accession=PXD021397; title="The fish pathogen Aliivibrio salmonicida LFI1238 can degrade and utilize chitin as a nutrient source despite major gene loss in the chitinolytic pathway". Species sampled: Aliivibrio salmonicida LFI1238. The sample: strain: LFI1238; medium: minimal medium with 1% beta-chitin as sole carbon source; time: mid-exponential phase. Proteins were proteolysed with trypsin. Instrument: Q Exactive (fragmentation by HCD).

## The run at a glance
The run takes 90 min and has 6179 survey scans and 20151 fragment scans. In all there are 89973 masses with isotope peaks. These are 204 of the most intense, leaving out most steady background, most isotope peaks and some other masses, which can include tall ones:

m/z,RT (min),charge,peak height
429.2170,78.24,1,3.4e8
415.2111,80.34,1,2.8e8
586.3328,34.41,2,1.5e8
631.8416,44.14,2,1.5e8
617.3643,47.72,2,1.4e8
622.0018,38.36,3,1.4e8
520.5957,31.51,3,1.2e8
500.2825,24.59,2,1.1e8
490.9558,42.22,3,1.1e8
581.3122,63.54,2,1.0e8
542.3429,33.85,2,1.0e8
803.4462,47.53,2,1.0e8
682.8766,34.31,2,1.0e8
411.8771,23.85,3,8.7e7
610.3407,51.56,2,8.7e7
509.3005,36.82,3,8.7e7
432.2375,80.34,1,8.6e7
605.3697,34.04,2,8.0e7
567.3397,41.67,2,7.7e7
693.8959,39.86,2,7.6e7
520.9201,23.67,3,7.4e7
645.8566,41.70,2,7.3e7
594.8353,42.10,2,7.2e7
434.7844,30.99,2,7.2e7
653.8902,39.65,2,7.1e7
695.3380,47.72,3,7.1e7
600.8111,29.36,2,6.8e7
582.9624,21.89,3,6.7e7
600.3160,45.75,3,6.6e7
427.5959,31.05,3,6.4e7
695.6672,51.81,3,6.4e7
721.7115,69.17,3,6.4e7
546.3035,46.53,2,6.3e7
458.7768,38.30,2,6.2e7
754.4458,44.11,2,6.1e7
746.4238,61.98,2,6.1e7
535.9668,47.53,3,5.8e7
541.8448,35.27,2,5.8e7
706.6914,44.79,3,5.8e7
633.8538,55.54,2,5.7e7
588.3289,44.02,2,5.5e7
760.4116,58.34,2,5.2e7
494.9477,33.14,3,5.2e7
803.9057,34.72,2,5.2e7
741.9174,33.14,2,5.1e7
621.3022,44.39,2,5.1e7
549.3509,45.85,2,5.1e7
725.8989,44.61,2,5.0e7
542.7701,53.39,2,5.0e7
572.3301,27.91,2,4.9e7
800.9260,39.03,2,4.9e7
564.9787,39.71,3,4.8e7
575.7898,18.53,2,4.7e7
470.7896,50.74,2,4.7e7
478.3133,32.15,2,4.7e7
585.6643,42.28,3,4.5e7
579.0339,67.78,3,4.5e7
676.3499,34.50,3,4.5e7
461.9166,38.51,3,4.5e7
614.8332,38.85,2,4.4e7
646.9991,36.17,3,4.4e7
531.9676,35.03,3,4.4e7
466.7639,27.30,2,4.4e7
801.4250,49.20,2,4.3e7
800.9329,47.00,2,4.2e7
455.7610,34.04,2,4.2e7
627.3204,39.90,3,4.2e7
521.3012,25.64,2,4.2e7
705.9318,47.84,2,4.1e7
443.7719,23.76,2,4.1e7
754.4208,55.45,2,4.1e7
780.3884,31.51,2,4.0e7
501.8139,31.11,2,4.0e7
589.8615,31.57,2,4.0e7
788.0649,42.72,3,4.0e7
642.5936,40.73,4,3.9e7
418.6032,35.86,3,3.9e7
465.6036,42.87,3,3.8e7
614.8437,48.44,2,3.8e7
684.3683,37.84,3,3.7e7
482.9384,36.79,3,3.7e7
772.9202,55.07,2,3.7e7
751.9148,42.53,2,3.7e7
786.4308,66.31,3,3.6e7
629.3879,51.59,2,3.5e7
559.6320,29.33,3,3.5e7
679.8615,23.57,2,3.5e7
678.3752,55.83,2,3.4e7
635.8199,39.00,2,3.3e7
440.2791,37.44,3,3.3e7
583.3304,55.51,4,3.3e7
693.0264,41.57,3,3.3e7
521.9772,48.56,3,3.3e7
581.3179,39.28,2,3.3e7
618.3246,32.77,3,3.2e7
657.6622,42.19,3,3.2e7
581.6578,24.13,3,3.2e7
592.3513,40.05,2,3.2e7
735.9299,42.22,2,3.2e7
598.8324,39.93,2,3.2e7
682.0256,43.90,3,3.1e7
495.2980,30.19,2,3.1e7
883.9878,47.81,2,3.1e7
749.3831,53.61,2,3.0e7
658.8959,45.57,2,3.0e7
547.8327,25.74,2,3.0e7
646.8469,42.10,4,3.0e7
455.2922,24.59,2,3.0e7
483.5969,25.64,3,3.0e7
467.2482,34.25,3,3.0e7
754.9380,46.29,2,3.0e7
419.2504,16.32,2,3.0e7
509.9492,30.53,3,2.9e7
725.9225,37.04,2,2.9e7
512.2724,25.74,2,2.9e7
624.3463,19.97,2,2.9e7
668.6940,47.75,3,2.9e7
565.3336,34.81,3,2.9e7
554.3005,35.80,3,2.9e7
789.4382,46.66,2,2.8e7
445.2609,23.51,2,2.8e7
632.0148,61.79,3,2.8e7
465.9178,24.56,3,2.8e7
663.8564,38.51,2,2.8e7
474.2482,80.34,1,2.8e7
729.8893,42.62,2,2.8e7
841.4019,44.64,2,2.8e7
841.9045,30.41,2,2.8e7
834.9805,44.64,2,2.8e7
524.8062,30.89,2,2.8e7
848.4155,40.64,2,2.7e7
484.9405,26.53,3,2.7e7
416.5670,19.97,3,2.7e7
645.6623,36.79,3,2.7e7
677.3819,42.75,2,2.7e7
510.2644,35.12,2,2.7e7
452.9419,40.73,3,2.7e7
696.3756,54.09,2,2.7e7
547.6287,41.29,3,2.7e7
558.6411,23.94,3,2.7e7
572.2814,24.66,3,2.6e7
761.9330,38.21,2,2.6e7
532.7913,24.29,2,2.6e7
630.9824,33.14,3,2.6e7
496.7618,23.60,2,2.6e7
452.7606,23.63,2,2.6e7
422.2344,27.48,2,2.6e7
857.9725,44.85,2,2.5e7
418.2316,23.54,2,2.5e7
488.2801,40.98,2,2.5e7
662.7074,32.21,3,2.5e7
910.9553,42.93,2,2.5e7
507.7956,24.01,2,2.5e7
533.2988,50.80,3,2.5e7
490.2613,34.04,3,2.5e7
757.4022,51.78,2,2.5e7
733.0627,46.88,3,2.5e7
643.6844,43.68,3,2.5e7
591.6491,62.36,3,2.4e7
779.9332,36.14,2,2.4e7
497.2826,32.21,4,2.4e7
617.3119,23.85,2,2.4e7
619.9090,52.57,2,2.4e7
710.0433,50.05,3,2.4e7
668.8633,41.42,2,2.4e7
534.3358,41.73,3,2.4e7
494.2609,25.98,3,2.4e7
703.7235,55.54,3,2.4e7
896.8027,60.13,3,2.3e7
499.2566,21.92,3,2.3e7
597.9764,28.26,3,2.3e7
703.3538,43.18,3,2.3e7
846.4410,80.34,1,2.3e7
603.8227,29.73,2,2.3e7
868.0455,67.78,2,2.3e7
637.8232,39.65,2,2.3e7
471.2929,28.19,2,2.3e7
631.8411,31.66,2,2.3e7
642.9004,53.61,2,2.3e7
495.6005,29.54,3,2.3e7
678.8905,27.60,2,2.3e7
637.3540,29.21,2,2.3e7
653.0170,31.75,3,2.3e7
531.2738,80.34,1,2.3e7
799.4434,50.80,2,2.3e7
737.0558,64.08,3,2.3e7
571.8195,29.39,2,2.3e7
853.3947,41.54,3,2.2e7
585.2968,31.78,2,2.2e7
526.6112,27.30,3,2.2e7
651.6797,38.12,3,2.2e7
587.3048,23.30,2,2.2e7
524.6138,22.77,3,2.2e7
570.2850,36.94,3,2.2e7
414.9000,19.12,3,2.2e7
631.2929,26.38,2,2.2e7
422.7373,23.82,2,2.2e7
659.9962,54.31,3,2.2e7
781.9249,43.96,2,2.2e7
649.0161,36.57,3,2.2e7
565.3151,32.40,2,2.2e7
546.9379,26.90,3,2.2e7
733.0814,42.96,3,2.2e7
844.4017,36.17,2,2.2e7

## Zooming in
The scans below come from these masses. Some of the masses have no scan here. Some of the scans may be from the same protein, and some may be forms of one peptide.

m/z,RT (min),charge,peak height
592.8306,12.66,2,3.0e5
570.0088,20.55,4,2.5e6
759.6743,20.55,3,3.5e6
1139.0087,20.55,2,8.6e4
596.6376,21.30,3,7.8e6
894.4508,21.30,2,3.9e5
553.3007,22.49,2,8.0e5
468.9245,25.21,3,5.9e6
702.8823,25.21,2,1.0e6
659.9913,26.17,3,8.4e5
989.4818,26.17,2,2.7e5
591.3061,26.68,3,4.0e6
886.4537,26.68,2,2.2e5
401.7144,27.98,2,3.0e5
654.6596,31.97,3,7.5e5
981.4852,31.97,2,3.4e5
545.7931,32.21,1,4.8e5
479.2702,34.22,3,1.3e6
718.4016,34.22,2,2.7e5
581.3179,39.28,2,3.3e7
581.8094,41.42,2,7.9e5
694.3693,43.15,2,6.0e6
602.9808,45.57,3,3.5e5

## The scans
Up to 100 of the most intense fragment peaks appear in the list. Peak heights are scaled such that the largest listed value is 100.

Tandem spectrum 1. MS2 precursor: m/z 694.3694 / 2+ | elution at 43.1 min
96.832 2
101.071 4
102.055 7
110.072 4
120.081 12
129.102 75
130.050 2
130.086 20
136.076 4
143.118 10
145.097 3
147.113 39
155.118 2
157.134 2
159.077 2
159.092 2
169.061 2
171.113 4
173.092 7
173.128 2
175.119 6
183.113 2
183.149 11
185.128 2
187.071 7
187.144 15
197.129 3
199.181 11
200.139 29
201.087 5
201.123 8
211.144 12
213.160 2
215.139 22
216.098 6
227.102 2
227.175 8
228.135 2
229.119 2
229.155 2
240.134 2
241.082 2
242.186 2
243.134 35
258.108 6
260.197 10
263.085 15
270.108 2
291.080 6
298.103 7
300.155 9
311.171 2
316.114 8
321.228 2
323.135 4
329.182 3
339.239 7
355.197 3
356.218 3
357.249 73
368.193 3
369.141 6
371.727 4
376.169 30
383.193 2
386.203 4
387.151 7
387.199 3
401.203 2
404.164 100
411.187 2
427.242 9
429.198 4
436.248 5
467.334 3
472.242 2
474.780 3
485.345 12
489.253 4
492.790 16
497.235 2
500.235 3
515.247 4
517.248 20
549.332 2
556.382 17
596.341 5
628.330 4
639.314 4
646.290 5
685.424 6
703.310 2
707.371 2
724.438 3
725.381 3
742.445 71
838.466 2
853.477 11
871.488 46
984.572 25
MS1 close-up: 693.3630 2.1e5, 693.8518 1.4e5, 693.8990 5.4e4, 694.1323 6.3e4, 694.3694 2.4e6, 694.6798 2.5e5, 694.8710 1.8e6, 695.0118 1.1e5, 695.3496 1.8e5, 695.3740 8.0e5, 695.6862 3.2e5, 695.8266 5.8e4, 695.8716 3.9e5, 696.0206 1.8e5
Peptide call: C[+39.9949]FILEGEAKPLK (prob. 0.75)
Assignments: immonium E = 102.055, immonium F = 120.081, y(1)-18 = 129.102, y(1)-17 = 130.086, y(1) = 147.113, internal-EG-28 = 159.077, internal-EG-18 = 169.061, internal-EA-28 = 173.092, internal-PL-28 = 183.149, internal-EG = 187.071, internal-IL-28 = 199.181, internal-AK = 200.139, internal-EA = 201.087, internal-PL = 211.144, internal-LE-28 = 215.139, internal-IL = 227.175, y(2)-18 = 242.186, internal-LE = 243.134, internal-GEA = 258.108, y(2) = 260.197, a(2) = 263.085, b(2) = 291.080, internal-EGE-18 = 298.103, internal-LEG = 300.155, internal-EAK-18 = 311.171, internal-EGE = 316.114, internal-EAK = 329.182, y(3)-18 = 339.239, internal-ILE = 356.218, y(3) = 357.249, y(7)^2 = 371.727, a(3) = 376.169, internal-GEAK = 386.203, internal-EGEA = 387.151, b(3) = 404.164, y(8)-18^2 = 427.242, internal-LEGE = 429.198, y(8)^2 = 436.248, y(4)-18 = 467.334, y(4) = 485.345, a(4) = 489.253, y(9)^2 = 492.790, b(4) = 517.248, y(10)^2 = 549.332, y(5) = 556.382, b(5) = 646.290, y(6) = 685.424, b(6) = 703.310, y(7)-18 = 724.438, y(7) = 742.445, y(8)-18 = 853.477, y(8) = 871.488, y(9) = 984.572

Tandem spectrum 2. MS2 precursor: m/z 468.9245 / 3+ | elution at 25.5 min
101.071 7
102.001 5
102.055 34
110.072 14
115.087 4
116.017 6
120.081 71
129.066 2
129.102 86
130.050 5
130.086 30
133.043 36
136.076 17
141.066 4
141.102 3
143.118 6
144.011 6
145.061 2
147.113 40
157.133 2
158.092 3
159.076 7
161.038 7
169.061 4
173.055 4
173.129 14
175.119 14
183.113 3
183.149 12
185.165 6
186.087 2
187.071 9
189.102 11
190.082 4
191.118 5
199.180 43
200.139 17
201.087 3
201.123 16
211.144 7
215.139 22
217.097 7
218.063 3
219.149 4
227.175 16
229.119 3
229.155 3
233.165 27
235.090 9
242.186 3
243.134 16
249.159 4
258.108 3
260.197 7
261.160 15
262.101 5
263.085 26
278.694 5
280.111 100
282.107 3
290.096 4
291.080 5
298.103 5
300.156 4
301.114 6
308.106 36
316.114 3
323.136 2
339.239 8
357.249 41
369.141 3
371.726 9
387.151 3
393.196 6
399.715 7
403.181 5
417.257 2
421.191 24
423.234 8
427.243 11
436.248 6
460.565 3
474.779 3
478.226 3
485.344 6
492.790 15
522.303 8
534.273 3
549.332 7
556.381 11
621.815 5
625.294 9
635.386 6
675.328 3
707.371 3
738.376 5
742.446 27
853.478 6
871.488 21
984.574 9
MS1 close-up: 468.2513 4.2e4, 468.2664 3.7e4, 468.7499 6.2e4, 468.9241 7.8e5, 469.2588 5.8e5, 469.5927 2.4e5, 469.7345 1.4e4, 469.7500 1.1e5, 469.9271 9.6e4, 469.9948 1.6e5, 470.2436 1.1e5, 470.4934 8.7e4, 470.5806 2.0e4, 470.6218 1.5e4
Peptide call: C[+57.0215]FILEGEAKPLK (prob. 0.99)
Assignments: immonium E = 102.055, immonium F = 120.081, y(1)-18 = 129.102, y(1)-17 = 130.086, a(1) = 133.043, y(1) = 147.113, internal-EG-28 = 159.076, internal-EG-18 = 169.061, internal-PL-28 = 183.149, internal-EG = 187.071, internal-IL-28 = 199.180, internal-AK = 200.139, internal-EA = 201.087, internal-PL = 211.144, internal-LE-28 = 215.139, internal-IL = 227.175, internal-FI-28 = 233.165, y(2)-18 = 242.186, internal-LE = 243.134, internal-GEA = 258.108, y(2) = 260.197, internal-FI = 261.160, y(5)^2 = 278.694, a(2) = 280.111, b(2)-18 = 290.096, internal-EGE-18 = 298.103, internal-LEG = 300.156, b(2) = 308.106, internal-EGE = 316.114, y(3)-18 = 339.239, y(3) = 357.249, y(7)^2 = 371.726, internal-EGEA = 387.151, a(3) = 393.196, b(3)-18 = 403.181, b(3) = 421.191, y(8)-18^2 = 427.243, y(8)^2 = 436.248, y(4) = 485.344, y(9)^2 = 492.790, b(4) = 534.273, y(10)^2 = 549.332, y(5) = 556.381, y(7) = 742.446, y(8)-18 = 853.478, y(8) = 871.488, y(9) = 984.574

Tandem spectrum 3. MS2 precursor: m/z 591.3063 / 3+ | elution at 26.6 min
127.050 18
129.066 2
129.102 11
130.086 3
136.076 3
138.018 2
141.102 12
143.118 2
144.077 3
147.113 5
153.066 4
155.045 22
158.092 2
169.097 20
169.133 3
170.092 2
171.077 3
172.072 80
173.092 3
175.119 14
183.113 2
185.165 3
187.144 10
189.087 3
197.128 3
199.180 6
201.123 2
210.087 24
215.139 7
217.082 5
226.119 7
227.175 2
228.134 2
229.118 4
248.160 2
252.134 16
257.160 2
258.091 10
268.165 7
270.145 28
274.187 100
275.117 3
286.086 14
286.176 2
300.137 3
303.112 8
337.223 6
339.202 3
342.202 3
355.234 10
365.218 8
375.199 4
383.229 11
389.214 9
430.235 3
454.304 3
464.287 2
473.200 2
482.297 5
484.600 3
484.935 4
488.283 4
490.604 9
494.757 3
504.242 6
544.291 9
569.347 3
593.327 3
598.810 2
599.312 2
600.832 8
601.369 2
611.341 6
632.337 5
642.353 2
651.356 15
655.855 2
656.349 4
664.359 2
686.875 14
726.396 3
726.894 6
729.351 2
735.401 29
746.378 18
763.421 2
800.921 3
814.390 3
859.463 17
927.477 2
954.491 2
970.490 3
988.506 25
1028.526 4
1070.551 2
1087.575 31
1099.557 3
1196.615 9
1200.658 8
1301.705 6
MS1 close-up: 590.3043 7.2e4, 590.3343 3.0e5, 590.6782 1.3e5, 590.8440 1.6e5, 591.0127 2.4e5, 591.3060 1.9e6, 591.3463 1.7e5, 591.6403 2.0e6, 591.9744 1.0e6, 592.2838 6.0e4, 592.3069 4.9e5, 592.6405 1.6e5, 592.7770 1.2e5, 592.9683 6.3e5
Peptide call: GNMPATIVEINKDDVR (prob. 0.99)
Assignments: internal-PA-28 = 141.102, a(2) = 144.077, b(2)-17 = 155.045, y(1)-17 = 158.092, internal-PA = 169.097, b(2) = 172.072, internal-AT = 173.092, y(1) = 175.119, internal-TI-28 = 187.144, internal-TI-18 = 197.128, internal-VE-28 = 201.123, internal-TI = 215.139, internal-IN = 228.134, internal-VE = 229.118, internal-PAT-18 = 252.134, y(2)-17 = 257.160, internal-ATI-18 = 268.165, internal-PAT = 270.145, y(2) = 274.187, a(3) = 275.117, b(3)-17 = 286.086, internal-ATI = 286.176, internal-MPA = 300.137, b(3) = 303.112, internal-IVE = 342.202, internal-PATI = 383.229, y(3) = 389.214, y(7)^2 = 430.235, internal-NKDD = 473.200, internal-PATIV = 482.297, y(13)^3 = 490.604, y(8)^2 = 494.757, y(4) = 504.242, y(9)^2 = 544.291, y(10)^2 = 600.832, internal-PATIVE = 611.341, y(5) = 632.337, y(11)-18^2 = 642.353, y(11)^2 = 651.356, y(12)^2 = 686.875, y(13)-18^2 = 726.396, y(13)-17^2 = 726.894, y(6)-17 = 729.351, y(13)^2 = 735.401, y(6) = 746.378, y(14)^2 = 800.921, y(7) = 859.463, y(8)-18 = 970.490, y(8) = 988.506, y(9)-17 = 1070.551, y(9) = 1087.575, y(10) = 1200.658, y(11) = 1301.705

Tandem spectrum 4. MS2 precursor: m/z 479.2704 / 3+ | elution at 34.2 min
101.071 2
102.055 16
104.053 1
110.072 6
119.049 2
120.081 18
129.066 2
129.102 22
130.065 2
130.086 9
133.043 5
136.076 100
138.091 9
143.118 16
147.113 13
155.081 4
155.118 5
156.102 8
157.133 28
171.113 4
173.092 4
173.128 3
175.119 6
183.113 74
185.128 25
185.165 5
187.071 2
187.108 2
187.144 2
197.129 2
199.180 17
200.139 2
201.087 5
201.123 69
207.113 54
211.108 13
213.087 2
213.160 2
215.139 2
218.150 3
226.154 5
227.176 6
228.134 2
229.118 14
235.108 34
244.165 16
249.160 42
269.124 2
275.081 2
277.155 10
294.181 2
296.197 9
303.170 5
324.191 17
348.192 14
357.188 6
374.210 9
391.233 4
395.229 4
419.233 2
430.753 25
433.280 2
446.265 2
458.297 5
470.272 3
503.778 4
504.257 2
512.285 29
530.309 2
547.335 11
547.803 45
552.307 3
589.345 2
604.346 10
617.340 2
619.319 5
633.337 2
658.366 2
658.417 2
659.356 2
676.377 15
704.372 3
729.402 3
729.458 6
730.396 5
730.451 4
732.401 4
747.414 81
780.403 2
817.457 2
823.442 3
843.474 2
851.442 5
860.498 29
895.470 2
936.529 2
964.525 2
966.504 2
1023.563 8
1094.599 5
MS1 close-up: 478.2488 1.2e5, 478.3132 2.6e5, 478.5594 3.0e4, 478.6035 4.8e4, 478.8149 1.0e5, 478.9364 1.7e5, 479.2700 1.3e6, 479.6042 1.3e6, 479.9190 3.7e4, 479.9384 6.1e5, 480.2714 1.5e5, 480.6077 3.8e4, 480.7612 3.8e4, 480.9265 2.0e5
Peptide call: EVIAYIAERFPK (prob. 0.99)
Assignments: a(1) = 102.055, immonium F = 120.081, y(1)-18 = 129.102, y(1)-17 = 130.086, immonium Y = 136.076, y(1) = 147.113, internal-IA-28 = 157.133, internal-AE-28 = 173.092, internal-IA = 185.128, internal-VI-28 = 185.165, internal-AE = 201.087, a(2) = 201.123, internal-AY-28 = 207.113, b(2)-18 = 211.108, internal-VI = 213.160, y(2)-18 = 226.154, b(2) = 229.118, internal-AY = 235.108, y(2) = 244.165, internal-YI-28 = 249.160, internal-YI = 277.155, b(3)-18 = 324.191, internal-IAY = 348.192, internal-AER = 357.188, y(6)^2 = 374.210, y(3) = 391.233, b(4)-18 = 395.229, y(7)^2 = 430.753, internal-IAER = 470.272, internal-AERF = 504.257, y(8)^2 = 512.285, y(4)-17 = 530.309, y(4) = 547.335, y(9)^2 = 547.803, y(10)^2 = 604.346, y(5)-18 = 658.366, y(5)-17 = 659.356, y(5) = 676.377, y(6)-18 = 729.402, y(6) = 747.414, y(7)-17 = 843.474, y(7) = 860.498, y(8) = 1023.563, y(9) = 1094.599

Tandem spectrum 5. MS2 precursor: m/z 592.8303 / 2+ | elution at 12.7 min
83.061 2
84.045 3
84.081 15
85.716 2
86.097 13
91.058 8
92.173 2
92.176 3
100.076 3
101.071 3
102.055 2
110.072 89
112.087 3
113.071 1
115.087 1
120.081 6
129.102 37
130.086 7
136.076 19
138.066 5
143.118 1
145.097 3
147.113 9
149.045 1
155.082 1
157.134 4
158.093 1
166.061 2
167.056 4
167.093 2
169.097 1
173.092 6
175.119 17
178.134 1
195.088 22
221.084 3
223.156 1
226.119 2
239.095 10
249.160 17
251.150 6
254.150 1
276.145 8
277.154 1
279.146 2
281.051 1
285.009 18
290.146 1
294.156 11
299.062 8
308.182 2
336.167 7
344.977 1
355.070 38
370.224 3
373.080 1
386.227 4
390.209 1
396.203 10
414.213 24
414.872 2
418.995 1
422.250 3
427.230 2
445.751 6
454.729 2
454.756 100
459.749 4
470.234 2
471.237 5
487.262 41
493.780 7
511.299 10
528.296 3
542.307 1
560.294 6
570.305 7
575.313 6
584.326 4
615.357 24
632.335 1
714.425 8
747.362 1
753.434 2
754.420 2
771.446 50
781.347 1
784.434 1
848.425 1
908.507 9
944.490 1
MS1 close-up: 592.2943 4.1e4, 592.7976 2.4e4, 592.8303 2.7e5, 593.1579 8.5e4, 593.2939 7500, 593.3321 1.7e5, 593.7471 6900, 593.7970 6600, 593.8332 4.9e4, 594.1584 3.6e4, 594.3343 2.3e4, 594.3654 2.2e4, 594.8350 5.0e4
Peptide call: YLHGVKPGASR (prob. 0.99)
Assignments: immonium K-17 = 84.081, immonium L/I = 86.097, immonium H = 110.072, immonium R-17 = 112.087, immonium Y = 136.076, internal-PG = 155.082, y(1)-17 = 158.093, internal-HG-28 = 167.093, y(1) = 175.119, internal-HG = 195.088, internal-LH-28 = 223.156, internal-PGA = 226.119, a(2) = 249.160, internal-LH = 251.150, b(2) = 277.154, internal-HGV = 294.156, y(6)^2 = 308.182, y(8)^2 = 386.227, y(4) = 390.209, b(3)-18 = 396.203, b(3) = 414.213, internal-HGVK = 422.250, y(9)-18^2 = 445.751, y(9)^2 = 454.756, y(5)-17 = 470.234, b(4) = 471.237, y(5) = 487.262, y(10)^2 = 511.299, a(5) = 542.307, b(5) = 570.305, y(6) = 615.357, y(7) = 714.425, y(8)-18 = 753.434, y(8)-17 = 754.420, y(8) = 771.446, y(9) = 908.507

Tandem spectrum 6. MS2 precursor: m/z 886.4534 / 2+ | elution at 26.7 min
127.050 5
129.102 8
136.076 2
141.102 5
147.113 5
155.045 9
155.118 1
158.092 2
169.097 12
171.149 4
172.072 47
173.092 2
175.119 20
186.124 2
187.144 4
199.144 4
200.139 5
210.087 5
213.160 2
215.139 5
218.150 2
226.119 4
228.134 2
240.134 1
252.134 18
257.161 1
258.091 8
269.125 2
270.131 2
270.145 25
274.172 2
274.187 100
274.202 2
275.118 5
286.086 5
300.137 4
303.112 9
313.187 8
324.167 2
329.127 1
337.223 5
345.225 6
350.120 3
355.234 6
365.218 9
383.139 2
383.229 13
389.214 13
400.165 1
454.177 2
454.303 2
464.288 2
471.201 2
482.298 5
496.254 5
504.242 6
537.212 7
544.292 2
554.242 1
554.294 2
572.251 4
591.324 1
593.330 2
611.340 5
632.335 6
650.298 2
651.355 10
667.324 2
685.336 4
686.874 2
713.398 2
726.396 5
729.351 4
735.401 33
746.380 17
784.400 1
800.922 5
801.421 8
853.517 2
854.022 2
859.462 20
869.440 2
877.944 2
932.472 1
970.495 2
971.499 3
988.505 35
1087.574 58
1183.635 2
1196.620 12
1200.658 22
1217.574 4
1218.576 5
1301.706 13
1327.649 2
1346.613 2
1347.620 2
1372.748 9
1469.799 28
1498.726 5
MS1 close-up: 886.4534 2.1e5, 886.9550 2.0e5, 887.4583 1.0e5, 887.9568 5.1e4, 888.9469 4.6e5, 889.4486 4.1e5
Same neutral mass as scan 3, in a different charge state and at about the same time. Shared peaks include scan 3's y(9), y(9)^2, y(10), y(11), y(11)^2, y(12)^2, y(13)^2 and y(14)^2.
Peptide call: GNMPATIVEINKDDVR (prob. 0.99)
Assignments: internal-PA-28 = 141.102, b(2)-17 = 155.045, y(1)-17 = 158.092, internal-PA = 169.097, b(2) = 172.072, internal-AT = 173.092, y(1) = 175.119, internal-TI-28 = 187.144, internal-IN-28 = 200.139, internal-IV = 213.160, internal-TI = 215.139, internal-IN = 228.134, internal-PAT-18 = 252.134, y(2)-17 = 257.161, internal-PAT = 270.145, y(2) = 274.187, a(3) = 275.118, b(3)-17 = 286.086, internal-MPA = 300.137, b(3) = 303.112, b(4)-17 = 383.139, internal-PATI = 383.229, y(3) = 389.214, b(4) = 400.165, b(5)-17 = 454.177, b(5) = 471.201, internal-PATIV = 482.298, y(4) = 504.242, y(9)^2 = 544.292, b(6)-18 = 554.242, b(6) = 572.251, internal-PATIVE = 611.340, y(5) = 632.335, y(11)^2 = 651.355, b(7)-18 = 667.324, b(7) = 685.336, y(12)^2 = 686.874, y(13)-18^2 = 726.396, y(6)-17 = 729.351, y(13)^2 = 735.401, y(6) = 746.380, b(8) = 784.400, y(14)^2 = 800.922, y(14)^2 M+1 = 801.421, y(7) = 859.462, prec-17^2 = 877.944, y(8)-18 = 970.495, y(8) = 988.505, y(9) = 1087.574, y(10)-17 = 1183.635, y(10) = 1200.658, y(11) = 1301.706, y(12) = 1372.748, y(13) = 1469.799, b(14) = 1498.726
Probably co-isolated: VVNLEGDNEEQTVGIR, charge 2, m/z 886.44; its peaks: b(2) = 199.144, b(3) = 313.187, y(3) = 345.225, y(11) = 1217.574, y(12) = 1346.613

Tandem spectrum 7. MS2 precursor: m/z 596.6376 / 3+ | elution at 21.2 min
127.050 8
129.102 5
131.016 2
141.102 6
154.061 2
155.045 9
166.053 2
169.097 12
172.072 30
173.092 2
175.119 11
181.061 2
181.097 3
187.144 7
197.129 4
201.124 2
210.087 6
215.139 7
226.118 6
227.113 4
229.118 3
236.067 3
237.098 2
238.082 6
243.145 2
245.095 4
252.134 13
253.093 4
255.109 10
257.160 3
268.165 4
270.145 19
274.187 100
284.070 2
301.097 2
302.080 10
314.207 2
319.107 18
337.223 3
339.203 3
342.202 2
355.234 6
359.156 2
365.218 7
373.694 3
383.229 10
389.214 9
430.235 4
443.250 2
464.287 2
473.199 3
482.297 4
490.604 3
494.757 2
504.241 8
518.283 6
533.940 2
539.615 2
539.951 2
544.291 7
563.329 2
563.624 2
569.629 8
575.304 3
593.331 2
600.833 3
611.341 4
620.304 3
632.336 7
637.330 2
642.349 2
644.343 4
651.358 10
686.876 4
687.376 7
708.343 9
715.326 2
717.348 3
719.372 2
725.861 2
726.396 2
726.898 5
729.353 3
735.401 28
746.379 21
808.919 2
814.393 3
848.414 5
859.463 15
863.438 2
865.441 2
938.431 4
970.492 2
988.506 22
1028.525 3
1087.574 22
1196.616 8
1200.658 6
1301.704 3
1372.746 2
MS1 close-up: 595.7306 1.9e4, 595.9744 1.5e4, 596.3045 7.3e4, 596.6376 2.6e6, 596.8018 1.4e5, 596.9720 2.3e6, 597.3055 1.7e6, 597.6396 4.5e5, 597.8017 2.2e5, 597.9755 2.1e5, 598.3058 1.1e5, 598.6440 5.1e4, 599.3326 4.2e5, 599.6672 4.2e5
Against scan 3, this peptide measures about 15.99 Da heavier. The peaks in common include scan 3's y(9)^2, y(10), y(10)^2, y(11), y(11)^2, y(12)^2, y(13)^2 and y(13)^3. Moved by the same mass, divided by the ion's charge: that scan's b(3) to 319.107, y(14)^2 to 808.919.
Peptide call: GNM[+15.9949]PATIVEINKDDVR (prob. 0.99)
Assignments: internal-PA-28 = 141.102, b(2)-18 = 154.061, b(2)-17 = 155.045, internal-PA = 169.097, b(2) = 172.072, internal-AT = 173.092, y(1) = 175.119, internal-TI-28 = 187.144, internal-TI-18 = 197.129, internal-VE-28 = 201.124, internal-TI = 215.139, internal-VE = 229.118, internal-NK = 243.145, internal-M[+15.9949]P = 245.095, internal-PAT-18 = 252.134, b(3)-64 = 255.109, y(2)-17 = 257.160, internal-PAT = 270.145, y(2) = 274.187, b(3)-18 = 301.097, b(3)-17 = 302.080, internal-TIV = 314.207, b(3) = 319.107, internal-IVE = 342.202, internal-KDD = 359.156, y(6)^2 = 373.694, internal-PATI = 383.229, y(3) = 389.214, y(7)^2 = 430.235, internal-TIVE = 443.250, internal-NKDD = 473.199, internal-PATIV = 482.297, y(13)^3 = 490.604, y(8)^2 = 494.757, y(4) = 504.241, y(14)^3 = 539.615, y(14)^3 M+1 = 539.951, y(9)^2 = 544.291, prec-64^3 = 575.304, y(10)^2 = 600.833, internal-PATIVE = 611.341, y(5) = 632.336, b(7)-64 = 637.330, y(11)-18^2 = 642.349, y(11)^2 = 651.358, y(12)^2 = 686.876, y(12)^2 M+1 = 687.376, y(13)-18^2 = 726.396, y(6)-17 = 729.353, y(13)^2 = 735.401, y(6) = 746.379, y(14)^2 = 808.919, y(7) = 859.463, b(9)-64 = 865.441, y(8)-18 = 970.492, y(8) = 988.506, y(9) = 1087.574, y(10) = 1200.658, y(11) = 1301.704, y(12) = 1372.746

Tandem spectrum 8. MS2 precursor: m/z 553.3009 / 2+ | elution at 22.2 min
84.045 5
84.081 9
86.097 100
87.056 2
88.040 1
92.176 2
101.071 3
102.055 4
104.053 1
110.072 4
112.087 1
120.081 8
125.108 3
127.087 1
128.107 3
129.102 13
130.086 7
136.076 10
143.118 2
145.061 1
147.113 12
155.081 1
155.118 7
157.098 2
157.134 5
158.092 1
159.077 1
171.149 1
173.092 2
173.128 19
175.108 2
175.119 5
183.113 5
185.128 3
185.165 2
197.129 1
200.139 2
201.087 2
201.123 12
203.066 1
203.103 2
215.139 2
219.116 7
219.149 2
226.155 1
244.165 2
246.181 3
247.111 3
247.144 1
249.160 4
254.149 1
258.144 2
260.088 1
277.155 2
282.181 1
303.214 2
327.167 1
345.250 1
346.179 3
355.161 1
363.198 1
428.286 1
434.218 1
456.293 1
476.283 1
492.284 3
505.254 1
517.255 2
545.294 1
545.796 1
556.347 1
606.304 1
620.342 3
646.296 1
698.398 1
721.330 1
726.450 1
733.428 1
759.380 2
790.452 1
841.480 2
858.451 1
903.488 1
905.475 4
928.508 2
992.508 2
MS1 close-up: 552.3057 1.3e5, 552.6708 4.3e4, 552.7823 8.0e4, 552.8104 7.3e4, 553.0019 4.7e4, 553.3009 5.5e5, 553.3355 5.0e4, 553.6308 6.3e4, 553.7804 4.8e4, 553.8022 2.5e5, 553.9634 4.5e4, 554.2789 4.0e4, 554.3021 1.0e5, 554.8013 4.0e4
Peptide call: LSN[+0.9840]GLQM[+15.9949]VVK (prob. 0.99)
Assignments: immonium Q-17 = 84.045, immonium K-17 = 84.081, immonium L/I = 86.097, immonium Q = 101.071, immonium M = 104.053, y(1)-18 = 129.102, y(1)-17 = 130.086, y(1) = 147.113, a(2) = 173.128, b(2)-18 = 183.113, b(2) = 201.123, internal-SN[+0.9840] = 203.066, internal-M[+15.9949]V-28 = 219.116, y(2) = 246.181, internal-M[+15.9949]V = 247.111, internal-SN[+0.9840]G = 260.088, y(3) = 345.250, internal-M[+15.9949]VV = 346.179, b(4)-18 = 355.161, y(4)-64 = 428.286, y(4) = 492.284, y(5)-64 = 556.347, y(5) = 620.342, y(7)-64 = 726.450, y(6) = 733.428, y(7) = 790.452, y(8)-64 = 841.480, y(8) = 905.475, y(9)-64 = 928.508, y(9) = 992.508

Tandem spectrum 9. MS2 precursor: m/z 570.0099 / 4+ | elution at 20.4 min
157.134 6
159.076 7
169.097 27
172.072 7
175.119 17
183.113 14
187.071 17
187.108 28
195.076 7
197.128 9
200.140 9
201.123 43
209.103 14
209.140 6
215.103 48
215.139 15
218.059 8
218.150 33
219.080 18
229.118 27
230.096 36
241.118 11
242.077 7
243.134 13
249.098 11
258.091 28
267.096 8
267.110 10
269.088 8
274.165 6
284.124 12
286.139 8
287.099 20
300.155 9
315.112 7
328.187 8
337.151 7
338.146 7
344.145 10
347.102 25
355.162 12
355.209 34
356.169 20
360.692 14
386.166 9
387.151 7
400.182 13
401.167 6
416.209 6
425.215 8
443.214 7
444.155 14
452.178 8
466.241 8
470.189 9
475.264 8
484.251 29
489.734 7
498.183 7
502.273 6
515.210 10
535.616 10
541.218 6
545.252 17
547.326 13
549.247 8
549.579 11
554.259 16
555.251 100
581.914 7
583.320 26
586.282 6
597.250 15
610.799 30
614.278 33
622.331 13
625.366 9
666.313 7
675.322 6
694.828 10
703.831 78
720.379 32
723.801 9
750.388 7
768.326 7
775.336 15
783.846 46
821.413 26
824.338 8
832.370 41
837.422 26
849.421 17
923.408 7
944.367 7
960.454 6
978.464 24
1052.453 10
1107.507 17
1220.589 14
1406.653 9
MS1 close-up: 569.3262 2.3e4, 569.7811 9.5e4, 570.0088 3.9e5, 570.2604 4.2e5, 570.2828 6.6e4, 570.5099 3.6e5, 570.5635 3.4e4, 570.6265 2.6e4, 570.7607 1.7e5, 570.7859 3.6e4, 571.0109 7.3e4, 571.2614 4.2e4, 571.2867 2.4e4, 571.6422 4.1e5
Peptide call: VDLDGNPC[+57.0215]GELEEEHVEHAK (prob. 0.99)
Assignments: internal-GE-28 = 159.076, internal-GN = 172.072, internal-GE = 187.071, a(2) = 187.108, y(2)-18 = 200.140, y(2)-17 = 201.123, internal-HA = 209.103, b(2) = 215.103, internal-EL-28 = 215.139, internal-C[+57.0215]G = 218.059, y(2) = 218.150, internal-DL = 229.118, internal-PC[+57.0215]-28 = 230.096, internal-EL = 243.134, internal-EH-18 = 249.098, internal-PC[+57.0215] = 258.091, internal-EH = 267.110, internal-LDG = 286.139, internal-DGN = 287.099, internal-GEL = 300.155, internal-PC[+57.0215]G = 315.112, b(3) = 328.187, internal-EHA = 338.146, internal-DLD = 344.145, internal-C[+57.0215]GE = 347.102, y(3) = 355.209, y(6)^2 = 360.692, internal-LDGN = 400.182, internal-DLDG = 401.167, y(7)-18^2 = 416.209, y(7)^2 = 425.215, b(4) = 443.214, internal-PC[+57.0215]GE = 444.155, y(4)-18 = 466.241, y(4) = 484.251, y(8)^2 = 489.734, y(9)-18^2 = 545.252, y(9)^2 = 554.259, y(14)^3 = 555.251, y(5) = 583.320, a(6) = 586.282, b(6)-17 = 597.250, y(10)^2 = 610.799, b(6) = 614.278, y(11)-18^2 = 666.313, y(11)^2 = 675.322, y(12)-18^2 = 694.828, y(12)^2 = 703.831, y(6) = 720.379, y(13)-17^2 = 775.336, y(13)^2 = 783.846, y(14)^2 = 832.370, y(7) = 849.421, y(8)-18 = 960.454, y(8) = 978.464, y(9) = 1107.507, y(10) = 1220.589, y(12) = 1406.653
Probably co-isolated: DSVSQFTAAGR, charge 2, m/z 569.78; its peaks: y(1) = 175.119, y(5) = 475.264, y(6) = 622.331, y(7) = 750.388, y(8) = 837.422

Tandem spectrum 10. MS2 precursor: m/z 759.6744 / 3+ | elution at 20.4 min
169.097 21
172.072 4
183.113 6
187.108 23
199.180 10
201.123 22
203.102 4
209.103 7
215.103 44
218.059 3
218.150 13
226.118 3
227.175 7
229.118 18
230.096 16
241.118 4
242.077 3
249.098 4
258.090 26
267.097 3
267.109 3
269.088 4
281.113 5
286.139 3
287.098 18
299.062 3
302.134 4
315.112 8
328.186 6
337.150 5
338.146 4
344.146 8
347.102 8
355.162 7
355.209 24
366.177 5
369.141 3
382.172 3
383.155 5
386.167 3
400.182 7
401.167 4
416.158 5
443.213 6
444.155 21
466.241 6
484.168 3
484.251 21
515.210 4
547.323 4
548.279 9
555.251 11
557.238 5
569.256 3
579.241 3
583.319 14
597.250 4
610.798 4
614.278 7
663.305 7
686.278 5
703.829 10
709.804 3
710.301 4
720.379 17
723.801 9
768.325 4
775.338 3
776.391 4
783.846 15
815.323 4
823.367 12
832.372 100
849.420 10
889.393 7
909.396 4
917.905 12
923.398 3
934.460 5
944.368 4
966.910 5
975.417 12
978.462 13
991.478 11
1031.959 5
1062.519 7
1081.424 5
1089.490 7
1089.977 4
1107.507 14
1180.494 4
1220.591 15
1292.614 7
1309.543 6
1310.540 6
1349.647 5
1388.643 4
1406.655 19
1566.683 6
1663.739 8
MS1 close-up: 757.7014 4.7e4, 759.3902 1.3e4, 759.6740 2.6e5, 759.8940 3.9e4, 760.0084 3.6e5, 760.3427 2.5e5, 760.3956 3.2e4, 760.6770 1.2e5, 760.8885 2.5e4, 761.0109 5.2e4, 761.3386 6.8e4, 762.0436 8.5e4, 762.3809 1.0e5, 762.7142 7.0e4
The same neutral mass as scan 9, at another charge and at about the same time. The peaks in common include scan 9's y(8), y(9), y(10), y(10)^2, y(12), y(12)^2, y(13)^2 and y(14)^2.
Peptide call: VDLDGNPC[+57.0215]GELEEEHVEHAK (prob. 0.99)
Assignments: internal-GN = 172.072, a(2) = 187.108, y(2)-17 = 201.123, internal-HA = 209.103, b(2) = 215.103, internal-C[+57.0215]G = 218.059, y(2) = 218.150, internal-DL = 229.118, internal-PC[+57.0215]-28 = 230.096, internal-EH-18 = 249.098, internal-PC[+57.0215] = 258.090, internal-EH = 267.109, internal-LDG = 286.139, internal-DGN = 287.098, internal-PC[+57.0215]G = 315.112, b(3) = 328.186, internal-EHA = 338.146, internal-DLD = 344.146, internal-C[+57.0215]GE = 347.102, y(3) = 355.209, internal-EHV = 366.177, internal-LDGN = 400.182, internal-DLDG = 401.167, b(4) = 443.213, internal-PC[+57.0215]GE = 444.155, y(4)-18 = 466.241, y(4) = 484.251, internal-PC[+57.0215]GEL = 557.238, y(5) = 583.319, b(6)-17 = 597.250, y(10)^2 = 610.798, b(6) = 614.278, internal-PC[+57.0215]GELE = 686.278, y(12)^2 = 703.829, y(6) = 720.379, y(13)-17^2 = 775.338, y(13)^2 = 783.846, y(14)-18^2 = 823.367, y(14)^2 = 832.372, y(7) = 849.420, y(15)^2 = 889.393, y(16)-17^2 = 909.396, y(16)^2 = 917.905, y(17)-17^2 = 966.910, y(17)^2 = 975.417, y(8) = 978.462, y(18)^2 = 1031.959, y(9) = 1107.507, y(10) = 1220.591, y(12)-18 = 1388.643, y(12) = 1406.655, y(13) = 1566.683, y(14) = 1663.739

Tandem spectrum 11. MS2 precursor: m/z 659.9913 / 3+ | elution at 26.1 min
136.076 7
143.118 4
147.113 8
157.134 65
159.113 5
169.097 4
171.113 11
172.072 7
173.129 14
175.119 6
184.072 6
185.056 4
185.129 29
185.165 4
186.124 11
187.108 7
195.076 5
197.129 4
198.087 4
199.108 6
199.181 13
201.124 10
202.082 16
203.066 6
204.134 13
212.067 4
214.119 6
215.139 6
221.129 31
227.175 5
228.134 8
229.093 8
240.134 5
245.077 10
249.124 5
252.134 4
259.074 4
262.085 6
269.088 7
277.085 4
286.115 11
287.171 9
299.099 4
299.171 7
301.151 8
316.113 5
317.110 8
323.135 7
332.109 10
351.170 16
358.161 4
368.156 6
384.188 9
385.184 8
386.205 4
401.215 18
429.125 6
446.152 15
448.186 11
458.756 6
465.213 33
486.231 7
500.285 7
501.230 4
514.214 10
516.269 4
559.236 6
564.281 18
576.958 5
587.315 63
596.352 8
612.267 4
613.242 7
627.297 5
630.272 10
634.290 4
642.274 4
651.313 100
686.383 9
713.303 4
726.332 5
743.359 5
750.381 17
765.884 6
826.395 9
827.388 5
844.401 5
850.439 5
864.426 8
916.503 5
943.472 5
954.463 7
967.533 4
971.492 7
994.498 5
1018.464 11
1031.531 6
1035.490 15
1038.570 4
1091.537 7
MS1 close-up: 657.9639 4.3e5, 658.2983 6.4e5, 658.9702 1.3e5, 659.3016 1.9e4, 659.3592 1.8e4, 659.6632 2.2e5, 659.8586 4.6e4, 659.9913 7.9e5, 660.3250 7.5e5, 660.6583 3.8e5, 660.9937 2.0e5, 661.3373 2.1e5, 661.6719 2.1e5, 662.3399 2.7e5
Peptide call: ALNSDEITVGNNVSVNM[+15.9949]GK (prob. 0.99)
Assignments: y(1) = 147.113, a(2) = 157.134, internal-GN = 172.072, internal-TV-28 = 173.129, internal-NS-18 = 184.072, internal-SD-18 = 185.056, b(2) = 185.129, y(2)-18 = 186.124, y(2)-17 = 187.108, internal-IT-18 = 197.129, internal-TV = 201.124, internal-NS = 202.082, internal-SD = 203.066, y(2) = 204.134, internal-NV = 214.119, internal-IT = 215.139, internal-LN = 228.134, internal-NN = 229.093, internal-DE = 245.077, internal-NM[+15.9949] = 262.085, internal-GNN = 286.115, y(3)-64 = 287.171, internal-NSD-18 = 299.099, b(3) = 299.171, internal-NVS = 301.151, internal-NSD = 317.110, internal-SDE = 332.109, y(3) = 351.170, internal-DEI = 358.161, internal-VGNN = 385.184, b(4) = 386.205, y(4)-64 = 401.215, internal-NSDE = 446.152, y(4)-17 = 448.186, y(4) = 465.213, y(5)-64 = 500.285, b(5) = 501.230, y(5) = 564.281, y(6)-64 = 587.315, b(6)-18 = 612.267, b(6)-17 = 613.242, b(6) = 630.272, y(6)-17 = 634.290, y(6) = 651.313, y(7)-64 = 686.383, b(7)-17 = 726.332, b(7) = 743.359, y(7) = 750.381, b(8)-18 = 826.395, b(8) = 844.401, y(8) = 864.426, b(9) = 943.472, y(10)-64 = 971.492, y(10)-17 = 1018.464, y(10) = 1035.490

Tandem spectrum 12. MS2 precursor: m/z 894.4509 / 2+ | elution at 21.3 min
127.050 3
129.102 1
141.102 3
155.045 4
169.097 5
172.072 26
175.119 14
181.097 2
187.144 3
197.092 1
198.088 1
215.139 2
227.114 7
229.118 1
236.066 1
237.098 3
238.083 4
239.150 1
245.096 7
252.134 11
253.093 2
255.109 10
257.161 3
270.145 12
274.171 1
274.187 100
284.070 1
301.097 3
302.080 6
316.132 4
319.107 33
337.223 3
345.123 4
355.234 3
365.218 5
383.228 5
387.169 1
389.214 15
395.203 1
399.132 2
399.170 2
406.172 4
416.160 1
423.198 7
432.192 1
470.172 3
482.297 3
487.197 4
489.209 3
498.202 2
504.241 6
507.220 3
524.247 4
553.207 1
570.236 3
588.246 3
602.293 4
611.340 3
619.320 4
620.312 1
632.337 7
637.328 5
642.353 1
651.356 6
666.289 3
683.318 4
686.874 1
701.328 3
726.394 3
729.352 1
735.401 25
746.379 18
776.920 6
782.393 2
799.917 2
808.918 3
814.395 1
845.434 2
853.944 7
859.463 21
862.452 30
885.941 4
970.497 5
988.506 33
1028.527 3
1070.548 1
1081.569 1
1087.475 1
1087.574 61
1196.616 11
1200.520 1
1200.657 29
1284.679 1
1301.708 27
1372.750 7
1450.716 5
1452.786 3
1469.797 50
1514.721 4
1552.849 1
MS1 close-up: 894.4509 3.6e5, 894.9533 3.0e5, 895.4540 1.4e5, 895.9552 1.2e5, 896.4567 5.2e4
The same neutral mass as scan 7, in a different charge state and at about the same time. Recurring here: that scan's y(9), y(10), y(11), y(11)^2, y(12), y(12)^2, y(13)^2 and y(14)^2.
Peptide call: GNM[+15.9949]PATIVEINKDDVR (prob. 0.99)
Assignments: internal-PA-28 = 141.102, b(2)-17 = 155.045, internal-PA = 169.097, b(2) = 172.072, y(1) = 175.119, internal-TI-28 = 187.144, internal-TI = 215.139, internal-VE = 229.118, internal-M[+15.9949]P = 245.096, internal-PAT-18 = 252.134, b(3)-64 = 255.109, y(2)-17 = 257.161, internal-PAT = 270.145, y(2) = 274.187, b(3)-18 = 301.097, b(3)-17 = 302.080, internal-M[+15.9949]PA = 316.132, b(3) = 319.107, internal-PATI = 383.228, y(3) = 389.214, b(4)-17 = 399.132, b(4) = 416.160, b(5)-64 = 423.198, b(5)-17 = 470.172, internal-PATIV = 482.297, b(5) = 487.197, y(4) = 504.241, b(6)-64 = 524.247, b(6)-18 = 570.236, b(6) = 588.246, internal-PATIVE = 611.340, y(5) = 632.337, b(7)-64 = 637.328, y(11)-18^2 = 642.353, y(11)^2 = 651.356, b(7)-18 = 683.318, y(12)^2 = 686.874, b(7) = 701.328, y(13)-18^2 = 726.394, y(6)-17 = 729.352, y(13)^2 = 735.401, y(6) = 746.379, y(14)-64^2 = 776.920, b(8)-18 = 782.393, y(14)-18^2 = 799.917, y(14)^2 = 808.918, y(7) = 859.463, prec-64^2 = 862.452, prec-17^2 = 885.941, y(8)-18 = 970.497, y(8) = 988.506, y(9)-17 = 1070.548, y(9) = 1087.574, y(10) = 1200.657, y(11) = 1301.708, y(12) = 1372.750, b(14)-64 = 1450.716, y(13) = 1469.797, b(14) = 1514.721

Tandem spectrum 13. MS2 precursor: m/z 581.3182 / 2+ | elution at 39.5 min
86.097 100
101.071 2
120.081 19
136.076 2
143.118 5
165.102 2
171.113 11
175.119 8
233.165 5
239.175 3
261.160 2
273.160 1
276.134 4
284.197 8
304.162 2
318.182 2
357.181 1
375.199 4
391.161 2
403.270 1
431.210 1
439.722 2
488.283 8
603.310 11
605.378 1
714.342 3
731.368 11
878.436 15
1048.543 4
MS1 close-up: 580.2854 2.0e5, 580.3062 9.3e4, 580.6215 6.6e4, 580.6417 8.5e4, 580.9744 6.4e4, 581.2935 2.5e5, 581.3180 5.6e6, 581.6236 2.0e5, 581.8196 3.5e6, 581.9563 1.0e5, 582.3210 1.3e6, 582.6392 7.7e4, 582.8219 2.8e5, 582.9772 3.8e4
Peptide call: IGIFQDLAER (prob. 0.99)
Assignments: immonium L/I = 86.097, immonium Q = 101.071, immonium F = 120.081, a(2) = 143.118, b(2) = 171.113, y(1) = 175.119, internal-IF-28 = 233.165, internal-IF = 261.160, internal-FQ = 276.134, b(3) = 284.197, y(2) = 304.162, internal-GIF = 318.182, y(6)-18^2 = 357.181, y(3) = 375.199, internal-FQD = 391.161, y(7)-17^2 = 431.210, y(7)^2 = 439.722, y(4) = 488.283, y(5) = 603.310, y(6)-17 = 714.342, y(6) = 731.368, y(7) = 878.436, y(9) = 1048.543

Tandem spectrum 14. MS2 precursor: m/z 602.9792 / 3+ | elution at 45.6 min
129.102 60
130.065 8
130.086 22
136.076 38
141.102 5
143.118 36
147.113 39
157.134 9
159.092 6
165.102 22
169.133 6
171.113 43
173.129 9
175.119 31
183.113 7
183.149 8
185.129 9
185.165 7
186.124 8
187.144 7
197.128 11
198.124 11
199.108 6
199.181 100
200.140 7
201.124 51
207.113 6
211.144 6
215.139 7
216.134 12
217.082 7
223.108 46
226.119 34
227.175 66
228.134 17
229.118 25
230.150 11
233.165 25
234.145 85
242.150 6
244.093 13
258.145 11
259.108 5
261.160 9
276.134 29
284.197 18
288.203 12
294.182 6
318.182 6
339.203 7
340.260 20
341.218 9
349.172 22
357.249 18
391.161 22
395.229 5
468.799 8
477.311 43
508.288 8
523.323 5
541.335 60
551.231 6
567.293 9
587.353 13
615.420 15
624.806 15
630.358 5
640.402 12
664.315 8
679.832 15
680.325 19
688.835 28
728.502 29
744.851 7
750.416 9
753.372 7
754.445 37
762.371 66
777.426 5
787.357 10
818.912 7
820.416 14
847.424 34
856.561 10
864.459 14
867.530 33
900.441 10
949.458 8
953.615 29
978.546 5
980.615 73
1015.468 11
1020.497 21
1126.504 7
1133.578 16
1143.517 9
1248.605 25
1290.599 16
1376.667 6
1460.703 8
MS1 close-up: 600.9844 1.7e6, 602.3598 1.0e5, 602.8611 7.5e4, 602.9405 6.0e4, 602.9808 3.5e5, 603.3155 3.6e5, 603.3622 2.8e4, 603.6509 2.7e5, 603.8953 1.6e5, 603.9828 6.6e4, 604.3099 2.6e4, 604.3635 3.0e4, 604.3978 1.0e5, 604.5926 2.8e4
Against scan 13, this peptide measures about 645.29 Da heavier. Shared peaks include scan 13's b(2) and b(3). Moved by the same mass: that scan's y(1) to 820.416 (y(7) here), y(2) to 949.458 (y(8) here), y(3) to 1020.497 (y(9) here), y(4) to 1133.578 (y(10) here), y(5) to 1248.605 (y(11) here).
Peptide call: IGIFQDLAERLSDDSK (prob. 0.99)
Assignments: y(1)-18 = 129.102, y(1)-17 = 130.086, a(2) = 143.118, y(1) = 147.113, b(2) = 171.113, y(2)-18 = 216.134, y(2) = 234.145, b(3) = 284.197, internal-GIF = 318.182, y(3) = 349.172, internal-FQD = 391.161, y(5) = 551.231, y(10)^2 = 567.293, y(11)^2 = 624.806, y(6) = 664.315, y(12)-18^2 = 679.832, y(12)-17^2 = 680.325, y(12)^2 = 688.835, y(13)-18^2 = 753.372, y(13)^2 = 762.371, y(14)^2 = 818.912, y(7) = 820.416, y(15)^2 = 847.424, y(8) = 949.458, y(9) = 1020.497, y(10) = 1133.578, y(11) = 1248.605, y(12) = 1376.667

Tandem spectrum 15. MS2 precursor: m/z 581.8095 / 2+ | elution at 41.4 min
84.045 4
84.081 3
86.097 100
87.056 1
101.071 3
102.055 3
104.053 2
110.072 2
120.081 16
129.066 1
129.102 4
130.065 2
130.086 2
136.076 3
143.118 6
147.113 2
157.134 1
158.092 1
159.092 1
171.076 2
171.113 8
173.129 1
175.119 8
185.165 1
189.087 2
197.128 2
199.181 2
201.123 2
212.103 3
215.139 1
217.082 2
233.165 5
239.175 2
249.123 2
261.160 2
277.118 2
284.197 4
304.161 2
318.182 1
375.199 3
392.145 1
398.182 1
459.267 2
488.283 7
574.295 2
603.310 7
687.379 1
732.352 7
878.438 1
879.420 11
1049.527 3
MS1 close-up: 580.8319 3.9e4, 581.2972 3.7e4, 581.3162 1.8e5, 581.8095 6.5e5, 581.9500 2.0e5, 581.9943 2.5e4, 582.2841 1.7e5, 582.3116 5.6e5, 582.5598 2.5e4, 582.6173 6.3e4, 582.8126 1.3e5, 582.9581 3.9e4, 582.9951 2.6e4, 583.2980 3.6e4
Compared with scan 13, this peptide measures about 0.98 Da heavier. Shared peaks include that scan's b(2), b(3), y(1), y(2), y(3), y(4) and y(5). Shifted by that mass: scan 13's y(6) to 732.352, y(7) to 879.420, y(9) to 1049.527.
Peptide call: IGIFQ[+0.9840]DLAER (prob. 0.99)
Assignments: immonium E-18 = 84.045, immonium L/I = 86.097, immonium E = 102.055, immonium F = 120.081, a(2) = 143.118, y(1)-17 = 158.092, b(2) = 171.113, y(1) = 175.119, internal-IF-28 = 233.165, internal-FQ[+0.9840]-28 = 249.123, internal-IF = 261.160, internal-FQ[+0.9840] = 277.118, b(3) = 284.197, y(2) = 304.161, internal-GIF = 318.182, y(3) = 375.199, internal-FQ[+0.9840]D = 392.145, y(4) = 488.283, y(5) = 603.310, y(6) = 732.352, y(7) = 879.420, y(9) = 1049.527

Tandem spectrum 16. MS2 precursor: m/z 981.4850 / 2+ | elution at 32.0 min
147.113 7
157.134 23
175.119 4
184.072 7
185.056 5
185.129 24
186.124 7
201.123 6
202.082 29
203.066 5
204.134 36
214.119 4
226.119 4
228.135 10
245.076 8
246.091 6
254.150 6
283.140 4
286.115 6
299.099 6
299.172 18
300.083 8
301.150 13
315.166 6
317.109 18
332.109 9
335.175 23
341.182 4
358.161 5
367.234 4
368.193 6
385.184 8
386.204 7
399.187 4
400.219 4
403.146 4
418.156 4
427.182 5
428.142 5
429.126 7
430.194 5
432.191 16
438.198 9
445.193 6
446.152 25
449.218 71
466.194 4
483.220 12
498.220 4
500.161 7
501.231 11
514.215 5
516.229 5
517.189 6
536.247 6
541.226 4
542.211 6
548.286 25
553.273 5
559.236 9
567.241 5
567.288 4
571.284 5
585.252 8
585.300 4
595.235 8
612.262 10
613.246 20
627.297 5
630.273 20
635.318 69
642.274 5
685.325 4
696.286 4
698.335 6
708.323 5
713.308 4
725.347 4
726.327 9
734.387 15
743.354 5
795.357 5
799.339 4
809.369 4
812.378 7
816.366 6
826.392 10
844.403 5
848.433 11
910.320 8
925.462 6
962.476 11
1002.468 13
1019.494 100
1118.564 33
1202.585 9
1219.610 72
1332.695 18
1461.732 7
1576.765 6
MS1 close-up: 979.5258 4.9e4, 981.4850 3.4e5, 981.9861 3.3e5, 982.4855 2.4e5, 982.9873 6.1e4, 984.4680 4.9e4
Relative to scan 11, the neutral mass is about 16.00 Da lighter. The peaks in common include scan 11's b(3), b(4), b(5), b(6), b(7), b(8), y(1) and y(2). Moved by the same mass: that scan's y(3) to 335.175, y(4) to 449.218, y(5) to 548.286, y(6) to 635.318, y(7) to 734.387.
Peptide call: ALNSDEITVGNNVSVNMGK (prob. 0.99)
Assignments: y(1) = 147.113, a(2) = 157.134, internal-NS-18 = 184.072, internal-SD-18 = 185.056, b(2) = 185.129, y(2)-18 = 186.124, internal-TV = 201.123, internal-NS = 202.082, internal-SD = 203.066, y(2) = 204.134, internal-NV = 214.119, internal-LN = 228.135, internal-DE = 245.076, internal-NM = 246.091, internal-NVS-18 = 283.140, internal-GNN = 286.115, internal-NSD-18 = 299.099, b(3) = 299.172, internal-NVS = 301.150, internal-LNS = 315.166, internal-NSD = 317.109, internal-SDE = 332.109, y(3) = 335.175, internal-DEI = 358.161, b(4)-18 = 368.193, internal-VGNN = 385.184, b(4) = 386.204, internal-NVSV = 400.219, internal-LNSD = 430.194, y(4)-17 = 432.191, internal-SDEI = 445.193, internal-NSDE = 446.152, y(4) = 449.218, b(5)-18 = 483.220, b(5) = 501.231, y(5) = 548.286, b(6)-18 = 612.262, b(6)-17 = 613.246, b(6) = 630.273, y(6) = 635.318, b(7)-18 = 725.347, b(7)-17 = 726.327, y(7) = 734.387, b(7) = 743.354, b(8)-18 = 826.392, b(8) = 844.403, y(8) = 848.433, b(9)-18 = 925.462, y(9) = 962.476, y(10)-17 = 1002.468, y(10) = 1019.494, y(11) = 1118.564, y(12)-17 = 1202.585, y(12) = 1219.610, y(13) = 1332.695, y(14) = 1461.732, y(15) = 1576.765

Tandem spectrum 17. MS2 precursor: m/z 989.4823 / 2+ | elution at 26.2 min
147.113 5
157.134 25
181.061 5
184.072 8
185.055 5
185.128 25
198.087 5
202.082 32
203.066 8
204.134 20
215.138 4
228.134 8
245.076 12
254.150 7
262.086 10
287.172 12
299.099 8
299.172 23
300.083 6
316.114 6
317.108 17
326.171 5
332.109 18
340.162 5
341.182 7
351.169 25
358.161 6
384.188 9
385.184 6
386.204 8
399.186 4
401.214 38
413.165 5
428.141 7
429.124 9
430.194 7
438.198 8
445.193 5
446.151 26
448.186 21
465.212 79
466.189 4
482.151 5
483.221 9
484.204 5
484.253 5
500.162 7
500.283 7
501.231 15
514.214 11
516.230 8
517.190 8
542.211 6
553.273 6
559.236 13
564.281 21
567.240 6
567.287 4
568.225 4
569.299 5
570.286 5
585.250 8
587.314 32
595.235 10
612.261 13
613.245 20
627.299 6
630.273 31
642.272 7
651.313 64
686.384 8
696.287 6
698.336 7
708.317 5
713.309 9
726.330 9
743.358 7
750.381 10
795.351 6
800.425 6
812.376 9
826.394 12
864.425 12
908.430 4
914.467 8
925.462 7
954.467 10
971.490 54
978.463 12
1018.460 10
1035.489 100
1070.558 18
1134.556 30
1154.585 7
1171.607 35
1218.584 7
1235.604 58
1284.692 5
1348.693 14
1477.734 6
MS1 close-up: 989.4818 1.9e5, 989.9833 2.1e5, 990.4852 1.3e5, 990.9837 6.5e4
The same neutral mass as scan 11, in a different charge state and at about the same time. Shared peaks include scan 11's y(2), y(3), y(4), y(5), y(6), y(7), y(8) and y(10).
Peptide call: ALNSDEITVGNNVSVNM[+15.9949]GK (prob. 0.99)
Assignments: y(1) = 147.113, a(2) = 157.134, internal-NS-18 = 184.072, internal-SD-18 = 185.055, b(2) = 185.128, internal-NS = 202.082, internal-SD = 203.066, y(2) = 204.134, internal-IT = 215.138, internal-LN = 228.134, internal-DE = 245.076, internal-NM[+15.9949] = 262.086, y(3)-64 = 287.172, internal-NSD-18 = 299.099, b(3) = 299.172, internal-NSD = 317.108, internal-SDE = 332.109, y(3) = 351.169, internal-DEI = 358.161, internal-VGNN = 385.184, b(4) = 386.204, y(4)-64 = 401.214, internal-LNSD = 430.194, internal-SDEI = 445.193, internal-NSDE = 446.151, y(4)-17 = 448.186, y(4) = 465.212, b(5)-18 = 483.221, b(5)-17 = 484.204, y(5)-64 = 500.283, b(5) = 501.231, y(5) = 564.281, y(6)-64 = 587.314, b(6)-18 = 612.261, b(6)-17 = 613.245, b(6) = 630.273, y(6) = 651.313, y(7)-64 = 686.384, b(7)-17 = 726.330, b(7) = 743.358, y(7) = 750.381, y(8)-64 = 800.425, b(8)-18 = 826.394, y(8) = 864.425, y(9)-64 = 914.467, b(9)-18 = 925.462, y(10)-64 = 971.490, y(9) = 978.463, y(10)-17 = 1018.460, y(10) = 1035.489, y(11)-64 = 1070.558, y(11) = 1134.556, y(12)-64 = 1171.607, y(12)-17 = 1218.584, y(12) = 1235.604, y(13)-64 = 1284.692, y(13) = 1348.693, y(14) = 1477.734

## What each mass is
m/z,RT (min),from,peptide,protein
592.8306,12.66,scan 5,YLHGVKPGASR,proQ
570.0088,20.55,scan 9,VDLDGNPC[+57.0215]GELEEEHVEHAK,proQ
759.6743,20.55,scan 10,VDLDGNPC[+57.0215]GELEEEHVEHAK,proQ
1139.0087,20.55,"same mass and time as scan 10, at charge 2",VDLDGNPC[+57.0215]GELEEEHVEHAK,proQ
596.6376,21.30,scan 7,GNM[+15.9949]PATIVEINKDDVR,proQ
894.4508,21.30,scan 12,GNM[+15.9949]PATIVEINKDDVR,proQ
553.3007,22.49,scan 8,LSN[+0.9840]GLQM[+15.9949]VVK,proQ
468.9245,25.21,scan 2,C[+57.0215]FILEGEAKPLK,proQ
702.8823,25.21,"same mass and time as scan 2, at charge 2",C[+57.0215]FILEGEAKPLK,proQ
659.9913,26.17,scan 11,ALNSDEITVGNNVSVNM[+15.9949]GK,proQ
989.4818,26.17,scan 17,ALNSDEITVGNNVSVNM[+15.9949]GK,proQ
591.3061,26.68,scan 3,GNMPATIVEINKDDVR,proQ
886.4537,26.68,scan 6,GNMPATIVEINKDDVR,proQ
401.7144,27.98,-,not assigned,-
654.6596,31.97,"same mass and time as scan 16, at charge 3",ALNSDEITVGNNVSVNMGK,proQ
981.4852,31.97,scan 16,ALNSDEITVGNNVSVNMGK,proQ
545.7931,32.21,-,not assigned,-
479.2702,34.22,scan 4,EVIAYIAERFPK,proQ
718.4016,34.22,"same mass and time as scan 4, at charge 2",EVIAYIAERFPK,proQ
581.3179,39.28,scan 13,IGIFQDLAER,proQ
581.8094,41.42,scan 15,IGIFQ[+0.9840]DLAER,proQ
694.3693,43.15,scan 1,C[+39.9949]FILEGEAKPLK (uncertain),"proQ, if the peptide is right"
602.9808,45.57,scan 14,IGIFQDLAERLSDDSK,proQ

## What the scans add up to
- Scans 2, 3, 4, 5, 6, 7, 8, 9, 10, 11, 12, 13, 14, 15, 16 and 17: 9 peptides of RNA chaperone ProQ (proQ, B6ELC5). These scans cover residues 12-51, 70-100, 158-192 and 195-204 of its 210 residues. Scan 1 may belong here too.